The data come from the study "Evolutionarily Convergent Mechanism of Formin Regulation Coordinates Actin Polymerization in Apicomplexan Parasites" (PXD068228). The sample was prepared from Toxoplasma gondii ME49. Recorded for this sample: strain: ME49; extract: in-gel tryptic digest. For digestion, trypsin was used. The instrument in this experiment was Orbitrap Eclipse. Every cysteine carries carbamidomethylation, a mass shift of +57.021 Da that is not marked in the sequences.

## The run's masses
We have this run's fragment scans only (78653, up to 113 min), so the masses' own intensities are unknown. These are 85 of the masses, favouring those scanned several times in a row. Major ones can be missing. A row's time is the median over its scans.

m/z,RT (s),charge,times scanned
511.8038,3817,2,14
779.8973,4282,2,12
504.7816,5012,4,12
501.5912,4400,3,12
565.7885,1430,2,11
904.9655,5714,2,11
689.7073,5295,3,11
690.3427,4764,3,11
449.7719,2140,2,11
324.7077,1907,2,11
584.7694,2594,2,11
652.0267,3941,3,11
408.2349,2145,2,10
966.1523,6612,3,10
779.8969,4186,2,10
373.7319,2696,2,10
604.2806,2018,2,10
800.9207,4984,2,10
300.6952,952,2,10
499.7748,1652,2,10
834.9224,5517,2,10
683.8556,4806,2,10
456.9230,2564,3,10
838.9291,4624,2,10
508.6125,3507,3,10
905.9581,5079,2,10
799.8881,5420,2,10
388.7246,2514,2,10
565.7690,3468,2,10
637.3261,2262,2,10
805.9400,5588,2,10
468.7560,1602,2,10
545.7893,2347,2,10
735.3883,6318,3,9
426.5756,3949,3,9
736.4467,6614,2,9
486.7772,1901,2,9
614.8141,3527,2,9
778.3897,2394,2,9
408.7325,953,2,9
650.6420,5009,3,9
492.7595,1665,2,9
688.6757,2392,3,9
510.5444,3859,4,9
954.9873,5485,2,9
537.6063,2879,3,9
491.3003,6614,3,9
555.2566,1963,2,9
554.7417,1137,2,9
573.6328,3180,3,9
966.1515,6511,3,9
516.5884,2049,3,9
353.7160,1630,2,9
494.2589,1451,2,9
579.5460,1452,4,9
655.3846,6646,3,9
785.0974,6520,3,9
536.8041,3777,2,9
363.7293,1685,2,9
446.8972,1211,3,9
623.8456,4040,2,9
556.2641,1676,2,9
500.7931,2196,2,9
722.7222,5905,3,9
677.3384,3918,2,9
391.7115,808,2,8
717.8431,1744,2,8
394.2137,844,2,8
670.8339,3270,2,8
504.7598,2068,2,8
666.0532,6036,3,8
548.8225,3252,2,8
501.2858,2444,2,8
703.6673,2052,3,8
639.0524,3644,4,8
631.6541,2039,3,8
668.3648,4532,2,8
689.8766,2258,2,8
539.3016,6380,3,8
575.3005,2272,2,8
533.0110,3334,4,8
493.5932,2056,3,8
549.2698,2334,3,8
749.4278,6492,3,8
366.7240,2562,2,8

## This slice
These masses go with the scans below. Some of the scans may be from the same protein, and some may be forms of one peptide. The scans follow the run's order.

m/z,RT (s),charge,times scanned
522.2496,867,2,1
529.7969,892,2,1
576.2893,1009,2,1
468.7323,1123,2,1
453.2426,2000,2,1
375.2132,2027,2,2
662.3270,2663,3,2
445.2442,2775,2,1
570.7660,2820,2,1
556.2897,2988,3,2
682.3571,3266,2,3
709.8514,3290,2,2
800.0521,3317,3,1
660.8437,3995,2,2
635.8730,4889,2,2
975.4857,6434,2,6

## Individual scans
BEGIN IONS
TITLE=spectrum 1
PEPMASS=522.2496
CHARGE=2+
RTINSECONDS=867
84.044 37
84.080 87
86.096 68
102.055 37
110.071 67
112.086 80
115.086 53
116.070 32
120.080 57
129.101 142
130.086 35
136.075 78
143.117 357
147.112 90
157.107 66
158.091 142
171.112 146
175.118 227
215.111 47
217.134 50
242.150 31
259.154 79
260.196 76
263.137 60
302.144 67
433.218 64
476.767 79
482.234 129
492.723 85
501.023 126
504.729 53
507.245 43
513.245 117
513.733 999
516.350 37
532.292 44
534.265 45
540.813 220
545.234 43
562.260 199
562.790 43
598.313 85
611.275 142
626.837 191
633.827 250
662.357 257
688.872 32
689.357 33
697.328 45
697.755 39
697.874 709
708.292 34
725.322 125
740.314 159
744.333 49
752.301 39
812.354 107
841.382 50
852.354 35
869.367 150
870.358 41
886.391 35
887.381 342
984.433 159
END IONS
Candidate: RFEEYSGR (99%)
Interpreted peaks: Imm-E-H2O 84.044, Imm-E 102.055, Imm-R-NH3 112.086, Imm-F 120.080, Imm-Y 136.075, y1-H2O 157.107, y1-NH3 158.091, y1 175.118, y2-NH3 215.111, y3-NH3 302.144, b3 433.218, y4 482.234, parent-H2O^2 513.245, parent-NH3^2 513.733, a4 534.265, b4-NH3 545.234, b4 562.260, y5 611.275, a5 697.328, b5-NH3 708.292, b5 725.322, y6 740.314, b6 812.354, a7 841.382, b7-NH3 852.354, b7 869.367, y7-NH3 870.358, y7 887.381

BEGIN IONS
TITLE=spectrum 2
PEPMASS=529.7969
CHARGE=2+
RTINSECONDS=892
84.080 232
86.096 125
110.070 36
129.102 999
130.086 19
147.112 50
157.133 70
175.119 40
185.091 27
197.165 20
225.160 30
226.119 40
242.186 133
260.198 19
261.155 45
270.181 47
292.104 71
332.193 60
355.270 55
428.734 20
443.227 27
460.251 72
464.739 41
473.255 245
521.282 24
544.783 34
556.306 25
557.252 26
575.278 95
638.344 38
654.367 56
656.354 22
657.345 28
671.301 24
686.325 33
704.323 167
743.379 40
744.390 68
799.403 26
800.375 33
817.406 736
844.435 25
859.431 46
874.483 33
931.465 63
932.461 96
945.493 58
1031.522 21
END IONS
Candidate: LKLEDQANK (99%)
Interpreted peaks: Imm-K-NH3 84.080, Imm-L/I 86.096, y1-H2O 129.102, y1-NH3 130.086, y1 147.112, b2-NH3 225.160, b2 242.186, y2 261.155, y3 332.193, b3 355.270, y4-NH3 443.227, y4 460.251, y8-NH3^2 464.739, y8^2 473.255, parent-NH3^2 521.282, y5 575.278, y6 704.323, y7-NH3 800.375, y7 817.406, y8 945.493

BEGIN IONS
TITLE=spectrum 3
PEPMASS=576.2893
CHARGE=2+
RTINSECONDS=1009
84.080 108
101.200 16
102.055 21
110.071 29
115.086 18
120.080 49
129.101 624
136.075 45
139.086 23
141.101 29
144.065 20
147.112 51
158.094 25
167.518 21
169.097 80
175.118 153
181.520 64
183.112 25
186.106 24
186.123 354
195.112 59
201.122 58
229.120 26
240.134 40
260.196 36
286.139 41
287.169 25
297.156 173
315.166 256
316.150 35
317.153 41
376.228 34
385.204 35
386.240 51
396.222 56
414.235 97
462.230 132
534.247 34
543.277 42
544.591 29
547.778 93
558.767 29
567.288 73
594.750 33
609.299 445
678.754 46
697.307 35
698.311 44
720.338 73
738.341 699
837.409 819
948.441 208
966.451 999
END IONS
Candidate: GKEVEFSAER (99%)
Interpreted peaks: Imm-K-NH3 84.080, Imm-E 102.055, Imm-F 120.080, y1-NH3 158.094, b2-NH3 169.097, y1 175.118, b2 186.123, internal EV-CO 201.122, internal EV 229.120, a3 287.169, b3-H2O 297.156, b3 315.166, a4 386.240, b4-H2O 396.222, b4 414.235, y4 462.230, b5 543.277, y9^2 547.778, parent-H2O^2 567.288, y5 609.299, y6-H2O 720.338, y6 738.341, y7 837.409, y8-H2O 948.441, y8 966.451

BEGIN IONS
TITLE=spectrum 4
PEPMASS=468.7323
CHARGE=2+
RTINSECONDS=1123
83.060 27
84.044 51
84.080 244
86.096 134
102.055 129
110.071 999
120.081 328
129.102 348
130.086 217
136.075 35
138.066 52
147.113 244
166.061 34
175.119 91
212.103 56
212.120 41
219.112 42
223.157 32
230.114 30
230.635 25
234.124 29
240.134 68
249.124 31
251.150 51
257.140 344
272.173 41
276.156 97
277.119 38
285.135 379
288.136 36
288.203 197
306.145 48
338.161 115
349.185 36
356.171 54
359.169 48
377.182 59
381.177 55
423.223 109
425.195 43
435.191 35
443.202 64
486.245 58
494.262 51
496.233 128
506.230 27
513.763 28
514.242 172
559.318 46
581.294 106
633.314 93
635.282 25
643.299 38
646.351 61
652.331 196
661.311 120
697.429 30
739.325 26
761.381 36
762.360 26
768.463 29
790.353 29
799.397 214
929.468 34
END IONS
Candidate: HFASAFEK (99%)
Interpreted peaks: Imm-E-H2O 84.044, Imm-K-NH3 84.080, Imm-E 102.055, Imm-H 110.071, Imm-F 120.081, y1-H2O 129.102, y1-NH3 130.086, y1 147.113, internal ASA-H2O 212.103, internal FA 219.112, internal ASA 230.114, internal FE-CO 249.124, a2 257.140, y2 276.156, internal FE 277.119, b2 285.135, internal FAS-H2O 288.136, internal FAS 306.145, b3-H2O 338.161, b3 356.171, internal FASA 377.182, y3 423.223, b4-H2O 425.195, internal SAFE 435.191, b4 443.202, a5 486.245, y4 494.262, b5-H2O 496.233, b5 514.242, y5 581.294, a6 633.314, b6-H2O 643.299, y6 652.331, b6 661.311, a7 762.360, b7 790.353, y7 799.397

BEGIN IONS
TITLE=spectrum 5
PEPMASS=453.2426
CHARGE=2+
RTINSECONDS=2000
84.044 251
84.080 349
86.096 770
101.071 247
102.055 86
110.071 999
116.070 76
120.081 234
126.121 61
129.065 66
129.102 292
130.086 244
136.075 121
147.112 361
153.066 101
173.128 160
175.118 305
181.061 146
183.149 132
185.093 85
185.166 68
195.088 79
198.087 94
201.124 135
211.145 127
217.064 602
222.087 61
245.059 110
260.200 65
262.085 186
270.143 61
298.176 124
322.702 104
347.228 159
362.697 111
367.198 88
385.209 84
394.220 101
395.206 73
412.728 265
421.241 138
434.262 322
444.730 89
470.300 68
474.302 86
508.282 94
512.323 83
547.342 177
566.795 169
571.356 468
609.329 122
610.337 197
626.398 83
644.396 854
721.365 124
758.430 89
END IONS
Candidate: M[+15.9949]NPLSSLK (99%)
Interpreted peaks: Imm-K-NH3 84.080, Imm-L/I 86.096, y1-H2O 129.102, y1-NH3 130.086, y1 147.112, b2-CH4SO 198.087, b2-NH3 245.059, y2 260.200, b2 262.085, internal PLS 298.176, y6^2 322.702, y3 347.228, internal PLSS 385.209, parent-CH4SO^2 421.241, y4 434.262, parent-NH3^2 444.730, y5 547.342, y6 644.396, y7 758.430

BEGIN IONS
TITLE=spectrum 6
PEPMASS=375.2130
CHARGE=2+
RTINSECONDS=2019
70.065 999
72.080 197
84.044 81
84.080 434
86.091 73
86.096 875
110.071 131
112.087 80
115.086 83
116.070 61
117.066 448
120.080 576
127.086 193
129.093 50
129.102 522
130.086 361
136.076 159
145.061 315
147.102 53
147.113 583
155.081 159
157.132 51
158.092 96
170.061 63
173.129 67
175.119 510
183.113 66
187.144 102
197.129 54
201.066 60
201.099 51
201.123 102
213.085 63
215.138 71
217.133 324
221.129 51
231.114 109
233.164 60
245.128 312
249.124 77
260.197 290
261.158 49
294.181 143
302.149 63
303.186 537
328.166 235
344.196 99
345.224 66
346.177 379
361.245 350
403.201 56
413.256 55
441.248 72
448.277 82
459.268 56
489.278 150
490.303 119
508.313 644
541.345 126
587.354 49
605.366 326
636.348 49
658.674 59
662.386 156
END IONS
Candidate: SGPFTLK (99%)
Interpreted peaks: Imm-P 70.065, Imm-K-NH3 84.080, Imm-L/I 86.096, a2 117.066, Imm-F 120.080, internal GP-CO 127.086, y1-H2O 129.102, y1-NH3 130.086, b2 145.061, y1 147.113, internal GP 155.081, internal TL-CO 187.144, internal TL-H2O 197.129, internal TL 215.138, internal PF-CO 217.133, internal FT-CO 221.129, internal FT-H2O 231.114, internal PF 245.128, internal FT 249.124, y2 260.197, y5-H2O^2 294.181, internal GPF 302.149, y5^2 303.186, internal PFT-H2O 328.166, internal PFT 346.177, y3 361.245, internal GPFT 403.201, y4-H2O 490.303, y4 508.313, y5-H2O 587.354, y5 605.366, y6 662.386

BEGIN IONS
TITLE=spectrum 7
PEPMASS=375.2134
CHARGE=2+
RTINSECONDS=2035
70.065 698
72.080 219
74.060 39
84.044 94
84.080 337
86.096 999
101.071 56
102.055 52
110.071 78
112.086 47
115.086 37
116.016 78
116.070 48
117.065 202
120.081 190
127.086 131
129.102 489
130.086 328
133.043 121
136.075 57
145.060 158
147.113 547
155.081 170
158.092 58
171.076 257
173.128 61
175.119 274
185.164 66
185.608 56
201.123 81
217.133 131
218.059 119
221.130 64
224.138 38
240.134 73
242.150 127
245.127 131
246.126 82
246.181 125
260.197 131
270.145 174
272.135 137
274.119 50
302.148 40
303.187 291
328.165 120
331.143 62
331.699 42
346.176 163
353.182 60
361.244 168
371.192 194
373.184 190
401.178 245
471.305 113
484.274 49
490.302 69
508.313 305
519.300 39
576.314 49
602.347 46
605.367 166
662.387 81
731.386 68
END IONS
The same precursor as scan 6 and at about the same time. Shared peaks include scan 6's b2, y1, y2, y3, y4, y5, y5^2 and y6.
Candidate: SGPFTLK (99%)
Interpreted peaks: Imm-P 70.065, Imm-T 74.060, Imm-K-NH3 84.080, Imm-L/I 86.096, a2 117.065, Imm-F 120.081, internal GP-CO 127.086, y1-H2O 129.102, y1-NH3 130.086, b2 145.060, y1 147.113, internal GP 155.081, internal PF-CO 217.133, internal PF 245.127, y2 260.197, internal GPF 302.148, y5^2 303.187, internal PFT-H2O 328.165, y6^2 331.699, internal PFT 346.176, y3 361.244, y4-H2O 490.302, y4 508.313, y5 605.367, y6 662.387

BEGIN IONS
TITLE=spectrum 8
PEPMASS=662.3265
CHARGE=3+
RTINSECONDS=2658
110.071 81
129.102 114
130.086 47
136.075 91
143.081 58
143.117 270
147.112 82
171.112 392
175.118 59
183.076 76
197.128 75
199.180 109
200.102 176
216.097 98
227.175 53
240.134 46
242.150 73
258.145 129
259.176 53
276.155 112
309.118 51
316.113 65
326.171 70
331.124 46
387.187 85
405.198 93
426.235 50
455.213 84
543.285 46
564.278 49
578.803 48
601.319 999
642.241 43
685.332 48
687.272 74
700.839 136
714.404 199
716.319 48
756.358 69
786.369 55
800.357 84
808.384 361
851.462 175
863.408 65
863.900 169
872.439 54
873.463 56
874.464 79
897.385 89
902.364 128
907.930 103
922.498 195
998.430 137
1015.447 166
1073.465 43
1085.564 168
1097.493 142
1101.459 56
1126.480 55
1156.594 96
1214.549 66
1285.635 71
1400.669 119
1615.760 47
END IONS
Candidate: VAAQSQDEAYAHIPVEEK (99%)
Interpreted peaks: Imm-H 110.071, y1-H2O 129.102, y1-NH3 130.086, Imm-Y 136.075, internal AA 143.081, a2 143.117, y1 147.112, b2 171.112, internal PV 197.128, internal AQ 200.102, internal QS 216.097, b3 242.150, y2-H2O 258.145, y2 276.155, internal DEA 316.113, internal PVE 326.171, internal SQD 331.124, y3-H2O 387.187, y3 405.198, y7^2 426.235, internal PVEE 455.213, y9^2 543.285, y10^2 578.803, y5 601.319, y12^2 700.839, y6 714.404, y13-NH3^2 756.358, y14^2 808.384, y7 851.462, y15-H2O^2 863.408, y15-NH3^2 863.900, y16^2 907.930, y8 922.498, y9 1085.564, y10 1156.594, y11 1285.635, y12 1400.669, y14 1615.760

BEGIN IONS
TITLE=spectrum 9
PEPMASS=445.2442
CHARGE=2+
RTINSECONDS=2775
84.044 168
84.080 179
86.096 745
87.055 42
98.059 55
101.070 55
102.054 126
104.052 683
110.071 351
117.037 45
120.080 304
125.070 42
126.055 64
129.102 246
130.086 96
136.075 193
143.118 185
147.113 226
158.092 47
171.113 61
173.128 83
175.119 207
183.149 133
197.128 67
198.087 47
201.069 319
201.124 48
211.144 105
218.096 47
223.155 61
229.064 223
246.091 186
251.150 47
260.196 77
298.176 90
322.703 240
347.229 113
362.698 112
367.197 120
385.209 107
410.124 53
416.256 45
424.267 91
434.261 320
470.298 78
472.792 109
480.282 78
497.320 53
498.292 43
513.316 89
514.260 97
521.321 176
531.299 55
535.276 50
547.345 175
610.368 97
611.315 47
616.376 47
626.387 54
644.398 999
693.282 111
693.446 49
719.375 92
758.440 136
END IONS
Relative to scan 5, the neutral mass is about 16.00 Da lighter. The peaks in common include that scan's y1, y2, y3, y4, y5, y6, y6^2 and y7. Moved by the same mass: that scan's b2 to 246.091.
Candidate: MNPLSSLK (99%)
Interpreted peaks: Imm-K-NH3 84.080, Imm-L/I 86.096, Imm-N 87.055, Imm-M 104.052, y1-H2O 129.102, y1-NH3 130.086, y1 147.113, internal LS-CO 173.128, internal PL-CO 183.149, internal LS 201.124, internal PL 211.144, a2 218.096, b2-NH3 229.064, b2 246.091, y2 260.196, internal PLS 298.176, y6^2 322.703, y3 347.229, internal PLSS 385.209, y4 434.261, internal PLSSL 498.292, y5 547.345, y6-H2O 626.387, y6 644.398, y7 758.440

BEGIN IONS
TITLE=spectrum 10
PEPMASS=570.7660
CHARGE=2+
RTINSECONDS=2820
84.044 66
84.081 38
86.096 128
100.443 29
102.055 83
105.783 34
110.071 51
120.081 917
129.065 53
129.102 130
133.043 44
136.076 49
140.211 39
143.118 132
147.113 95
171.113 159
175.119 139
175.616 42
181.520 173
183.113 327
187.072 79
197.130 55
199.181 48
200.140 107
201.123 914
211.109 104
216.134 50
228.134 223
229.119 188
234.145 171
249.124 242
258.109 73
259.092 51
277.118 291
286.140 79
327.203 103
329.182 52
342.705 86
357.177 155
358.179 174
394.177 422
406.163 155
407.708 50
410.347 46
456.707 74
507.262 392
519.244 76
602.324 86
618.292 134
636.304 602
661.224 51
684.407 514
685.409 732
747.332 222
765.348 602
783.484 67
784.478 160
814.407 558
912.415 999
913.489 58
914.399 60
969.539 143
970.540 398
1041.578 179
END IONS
Candidate: EVFEELCSK (99%)
Interpreted peaks: Imm-E-H2O 84.044, Imm-K-NH3 84.081, Imm-L/I 86.096, a1 102.055, Imm-F 120.081, y1-H2O 129.102, Imm-C(cam) 133.043, y1 147.113, a2 201.123, b2-H2O 211.109, y2-H2O 216.134, b2 229.119, y2 234.145, internal FE-CO 249.124, internal EE 259.092, internal FE 277.118, b3-H2O 358.179, y3 394.177, internal FEE 406.163, y7^2 456.707, y4 507.262, internal FEEL 519.244, y5-H2O 618.292, y5 636.304, y6-H2O 747.332, y6 765.348, y7 912.415
Looks chimeric with: VAGEVPLAVER (2+, m/z 570.32): b2 171.113, y1 175.119, b3 228.134, b4 357.177, y6 684.407, y9 969.539

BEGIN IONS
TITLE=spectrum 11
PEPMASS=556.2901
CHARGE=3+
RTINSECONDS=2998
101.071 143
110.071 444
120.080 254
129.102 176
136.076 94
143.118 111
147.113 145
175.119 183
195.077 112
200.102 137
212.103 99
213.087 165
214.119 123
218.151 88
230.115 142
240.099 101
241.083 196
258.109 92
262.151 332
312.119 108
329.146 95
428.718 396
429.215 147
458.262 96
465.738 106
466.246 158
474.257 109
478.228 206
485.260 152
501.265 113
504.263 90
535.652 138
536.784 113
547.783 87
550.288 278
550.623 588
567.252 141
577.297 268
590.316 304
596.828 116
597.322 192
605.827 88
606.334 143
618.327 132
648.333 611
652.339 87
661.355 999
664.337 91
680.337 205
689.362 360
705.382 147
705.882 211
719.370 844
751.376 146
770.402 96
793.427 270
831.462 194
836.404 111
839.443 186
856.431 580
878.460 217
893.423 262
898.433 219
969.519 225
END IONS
Candidate: QEAQQLLHAAVSESR (99%)
Interpreted peaks: a1 101.071, Imm-H 110.071, y1 175.119, internal AQ 200.102, a2 230.115, b2-H2O 240.099, b2-NH3 241.083, b2 258.109, y2 262.151, b3-NH3 312.119, b3 329.146, y8^2 428.718, y4 478.228, y9^2 485.260, b9-H2O^2 501.265, b10-H2O^2 536.784, parent-H2O^3 550.288, b5-H2O 567.252, y5 577.297, y11-H2O^2 596.828, y11-NH3^2 597.322, y11^2 605.827, y6 648.333, y12-NH3^2 661.355, b6-H2O 680.337, y13^2 705.382, y13^2+i 705.882, y7 719.370, b7-H2O 793.427, y8 856.431, y9 969.519

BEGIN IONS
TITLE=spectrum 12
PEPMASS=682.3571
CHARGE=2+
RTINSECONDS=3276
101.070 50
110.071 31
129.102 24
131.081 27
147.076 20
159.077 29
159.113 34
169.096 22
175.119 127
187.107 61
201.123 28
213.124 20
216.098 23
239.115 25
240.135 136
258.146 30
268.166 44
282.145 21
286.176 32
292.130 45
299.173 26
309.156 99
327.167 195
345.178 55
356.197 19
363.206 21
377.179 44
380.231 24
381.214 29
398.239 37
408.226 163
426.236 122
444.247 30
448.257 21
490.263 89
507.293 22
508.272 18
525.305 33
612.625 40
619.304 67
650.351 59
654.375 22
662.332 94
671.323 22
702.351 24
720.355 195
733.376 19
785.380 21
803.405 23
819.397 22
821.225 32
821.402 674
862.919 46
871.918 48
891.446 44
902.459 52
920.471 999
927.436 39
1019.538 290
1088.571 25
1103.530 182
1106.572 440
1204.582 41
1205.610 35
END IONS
Candidate: GTVSVVTTELSDR (99%)
Interpreted peaks: a2 131.081, b2 159.077, internal VS-CO 159.113, internal VS-H2O 169.096, y1 175.119, internal VS 187.107, internal TV 201.123, b3-H2O 240.135, b3 258.146, internal VSV-H2O 268.166, internal VSV 286.176, b4-H2O 327.167, b4 345.178, y3 377.179, b5-H2O 426.236, b5 444.247, y4 490.263, b6-H2O 525.305, y5 619.304, y6 720.355, y7 821.402, y8-H2O 902.459, y8 920.471, y9 1019.538, y10-H2O 1088.571, y10 1106.572
Looks chimeric with: SSQSASGVHTPDSAAGPFWR (3+, m/z 682.32): y3 508.272, y6 733.376, y8 891.446, y10 1103.530, y11 1204.582

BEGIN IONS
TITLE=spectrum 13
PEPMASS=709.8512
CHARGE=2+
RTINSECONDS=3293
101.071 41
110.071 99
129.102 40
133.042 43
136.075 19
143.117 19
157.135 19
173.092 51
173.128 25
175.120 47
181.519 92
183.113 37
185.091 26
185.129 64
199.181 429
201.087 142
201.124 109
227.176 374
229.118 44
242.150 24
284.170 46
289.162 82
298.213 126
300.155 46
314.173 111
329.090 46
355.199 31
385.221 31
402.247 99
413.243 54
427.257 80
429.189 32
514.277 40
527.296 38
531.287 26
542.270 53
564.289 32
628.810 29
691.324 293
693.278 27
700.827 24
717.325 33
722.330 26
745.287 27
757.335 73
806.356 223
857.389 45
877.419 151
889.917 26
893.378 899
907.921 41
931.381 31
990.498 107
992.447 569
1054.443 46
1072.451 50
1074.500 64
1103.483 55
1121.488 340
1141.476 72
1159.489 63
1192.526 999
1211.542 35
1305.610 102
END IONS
Candidate: ILAEVSDCELGGR (99%)
Interpreted peaks: Imm-C(cam) 133.042, internal LA-CO 157.135, internal AE-CO 173.092, y1 175.120, internal LA 185.129, a2 199.181, internal AE 201.087, b2 227.176, y3 289.162, b3 298.213, internal AEV 300.155, internal LAE 314.173, y4-NH3 385.221, y4 402.247, internal LAEV 413.243, b4 427.257, y5 531.287, y6 691.324, y8 893.378, y9 992.447, y10-H2O 1103.483, y10 1121.488, y11 1192.526, y12 1305.610
Looks chimeric with: EVVNRDEDDSLQGCLTTVACAHCSGSGVAATHK (5+, m/z 709.72): b2 229.118, y2 284.170, y5 527.296, b9 1072.451, y11 1074.500, b10 1159.489

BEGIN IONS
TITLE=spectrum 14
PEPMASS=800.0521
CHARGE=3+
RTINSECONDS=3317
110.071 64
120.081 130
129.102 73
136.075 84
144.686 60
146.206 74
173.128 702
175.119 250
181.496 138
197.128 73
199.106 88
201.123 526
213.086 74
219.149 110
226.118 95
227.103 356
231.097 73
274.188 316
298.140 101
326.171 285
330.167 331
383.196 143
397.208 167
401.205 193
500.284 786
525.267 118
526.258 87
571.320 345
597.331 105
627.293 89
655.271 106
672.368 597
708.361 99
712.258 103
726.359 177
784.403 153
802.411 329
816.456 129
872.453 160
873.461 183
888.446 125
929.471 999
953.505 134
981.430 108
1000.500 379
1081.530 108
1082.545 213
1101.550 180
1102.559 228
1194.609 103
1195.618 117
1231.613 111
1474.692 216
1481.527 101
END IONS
Candidate: TVEAPEVAQGGEETAGAETAPEVR (99%)
Interpreted peaks: a2 173.128, y1 175.119, internal PE-CO 199.106, b2 201.123, internal ET-H2O 213.086, internal PE 227.103, internal ET 231.097, y2 274.188, internal EAP 298.140, internal PEV 326.171, b3 330.167, b4-H2O 383.196, internal VEAP 397.208, b4 401.205, y4 500.284, internal PEVAQ 525.267, y5 571.320, b6 627.293, y6 672.368, b7-H2O 708.361, b7 726.359, y8 872.453, y9 929.471, y10 1000.500, y11 1101.550, y11+i 1102.559

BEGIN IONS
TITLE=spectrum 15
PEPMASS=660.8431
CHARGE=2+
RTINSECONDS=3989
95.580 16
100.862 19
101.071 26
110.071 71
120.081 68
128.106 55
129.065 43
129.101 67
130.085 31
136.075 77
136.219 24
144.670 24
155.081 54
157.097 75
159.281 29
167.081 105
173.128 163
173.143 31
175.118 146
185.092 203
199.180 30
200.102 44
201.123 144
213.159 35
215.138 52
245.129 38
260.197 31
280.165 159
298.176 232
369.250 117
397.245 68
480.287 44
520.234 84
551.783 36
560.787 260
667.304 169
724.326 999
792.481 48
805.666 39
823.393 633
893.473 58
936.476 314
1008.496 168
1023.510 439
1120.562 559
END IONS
Candidate: VTPSLVGFTEDR (99%)
Interpreted peaks: Imm-F 120.081, internal VG-CO 129.101, internal VG 157.097, internal PS-H2O 167.081, a2 173.128, y1 175.118, internal PS 185.092, b2 201.123, internal LV 213.159, b3-H2O 280.165, b3 298.176, internal PSLV 397.245, y4 520.234, y10-H2O^2 551.783, y10^2 560.787, y5 667.304, y6 724.326, y7 823.393, y8 936.476, y9 1023.510, y10 1120.562

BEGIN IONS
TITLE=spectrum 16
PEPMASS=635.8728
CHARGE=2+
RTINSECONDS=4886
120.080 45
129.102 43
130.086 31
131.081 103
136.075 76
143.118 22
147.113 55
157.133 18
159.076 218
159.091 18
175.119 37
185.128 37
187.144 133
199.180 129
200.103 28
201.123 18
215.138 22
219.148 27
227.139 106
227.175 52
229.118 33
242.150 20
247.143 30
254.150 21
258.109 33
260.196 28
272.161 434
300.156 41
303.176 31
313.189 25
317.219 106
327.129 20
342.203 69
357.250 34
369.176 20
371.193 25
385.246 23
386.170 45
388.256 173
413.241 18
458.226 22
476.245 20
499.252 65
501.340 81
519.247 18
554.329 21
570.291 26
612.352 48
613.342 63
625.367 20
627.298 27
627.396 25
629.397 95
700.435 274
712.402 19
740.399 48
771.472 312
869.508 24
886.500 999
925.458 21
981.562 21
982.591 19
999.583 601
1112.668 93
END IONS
Candidate: SALLDAAQIAGLK (99%)
Interpreted peaks: y1-H2O 129.102, y1-NH3 130.086, a2 131.081, y1 147.113, internal AL-CO 157.133, b2 159.076, internal AL 185.128, internal LL-CO 199.180, internal AQ 200.103, internal LD-CO 201.123, internal LL 227.175, internal LD 229.118, internal QI 242.150, b3-H2O 254.150, internal DAA 258.109, y2 260.196, b3 272.161, internal LDA 300.156, internal AQI 313.189, y3 317.219, internal LLD 342.203, a4 357.250, internal LDAA 371.193, b4 385.246, internal DAAQ 386.170, y4 388.256, internal ALLD 413.241, y5 501.340, y6 629.397, y7 700.435, y8 771.472, y9 886.500, y10 999.583, y11 1112.668

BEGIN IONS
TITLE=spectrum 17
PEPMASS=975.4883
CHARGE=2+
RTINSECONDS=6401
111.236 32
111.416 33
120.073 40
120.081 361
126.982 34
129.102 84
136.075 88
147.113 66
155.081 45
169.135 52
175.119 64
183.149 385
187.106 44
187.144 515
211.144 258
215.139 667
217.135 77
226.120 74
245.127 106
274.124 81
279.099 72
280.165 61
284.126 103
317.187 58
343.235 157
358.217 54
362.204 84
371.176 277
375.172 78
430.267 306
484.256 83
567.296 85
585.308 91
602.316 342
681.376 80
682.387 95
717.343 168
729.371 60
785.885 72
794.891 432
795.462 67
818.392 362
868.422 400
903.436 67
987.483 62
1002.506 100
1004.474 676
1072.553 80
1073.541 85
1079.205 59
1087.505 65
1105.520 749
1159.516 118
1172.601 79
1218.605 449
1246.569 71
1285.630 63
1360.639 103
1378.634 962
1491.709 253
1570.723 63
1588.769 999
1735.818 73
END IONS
Candidate: TLFPICLTWTDGDSPVK (99%)
Interpreted peaks: Imm-F 120.081, y1-H2O 129.102, y1 147.113, internal PI-CO 183.149, a2 187.144, internal PI 211.144, b2 215.139, internal FP-CO 217.135, internal FP 245.127, internal IC 274.124, y3 343.235, b3 362.204, internal PIC 371.176, internal CLT 375.172, y4 430.267, internal PICLT 585.308, y6 602.316, y7 717.343, y14-H2O^2 785.885, y14^2 794.891, y8 818.392, y15^2 868.422, y9 1004.474, y10-H2O 1087.505, y10 1105.520, y11 1218.605, y12 1378.634, y13 1491.709, y14 1588.769

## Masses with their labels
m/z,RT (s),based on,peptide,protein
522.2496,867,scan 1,RFEEYSGR,DnaK family protein (A0A125YW69)
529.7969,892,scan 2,LKLEDQANK,DnaK family protein (A0A125YW69)
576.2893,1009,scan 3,GKEVEFSAER,DnaK family protein (A0A125YW69)
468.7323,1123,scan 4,HFASAFEK,DnaK family protein (A0A125YW69)
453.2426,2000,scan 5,M[+15.9949]NPLSSLK,DnaK family protein (A0A125YW69)
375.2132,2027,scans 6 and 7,SGPFTLK,DnaK family protein (A0A125YW69)
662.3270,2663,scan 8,VAAQSQDEAYAHIPVEEK,DnaK family protein (A0A125YW69)
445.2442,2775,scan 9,MNPLSSLK,DnaK family protein (A0A125YW69)
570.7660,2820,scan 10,EVFEELCSK,DnaK family protein (A0A125YW69)
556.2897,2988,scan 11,QEAQQLLHAAVSESR,DnaK family protein (A0A125YW69)
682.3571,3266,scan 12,GTVSVVTTELSDR,DnaK family protein (A0A125YW69)
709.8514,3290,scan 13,ILAEVSDCELGGR,DnaK family protein (A0A125YW69)
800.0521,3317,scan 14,TVEAPEVAQGGEETAGAETAPEVR,DnaK family protein (A0A125YW69)
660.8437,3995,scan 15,VTPSLVGFTEDR,DnaK family protein (A0A125YW69)
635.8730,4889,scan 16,SALLDAAQIAGLK,DnaK family protein (A0A125YW69)
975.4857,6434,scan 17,TLFPICLTWTDGDSPVK,DnaK family protein (A0A125YW69)

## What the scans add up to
- Scans 1, 2, 3, 4, 5, 6, 7, 8, 9, 10, 11, 12, 13, 14, 15, 16 and 17: 15 peptides of DnaK family protein (TGME49_219310, A0A125YW69). These scans cover residues 21-45, 110-119, 157-169, 224-236, 245-252, 256-263, 266-274, 305-313, 400-416, 466-472, 531-554 and 677-717 of its 818 residues.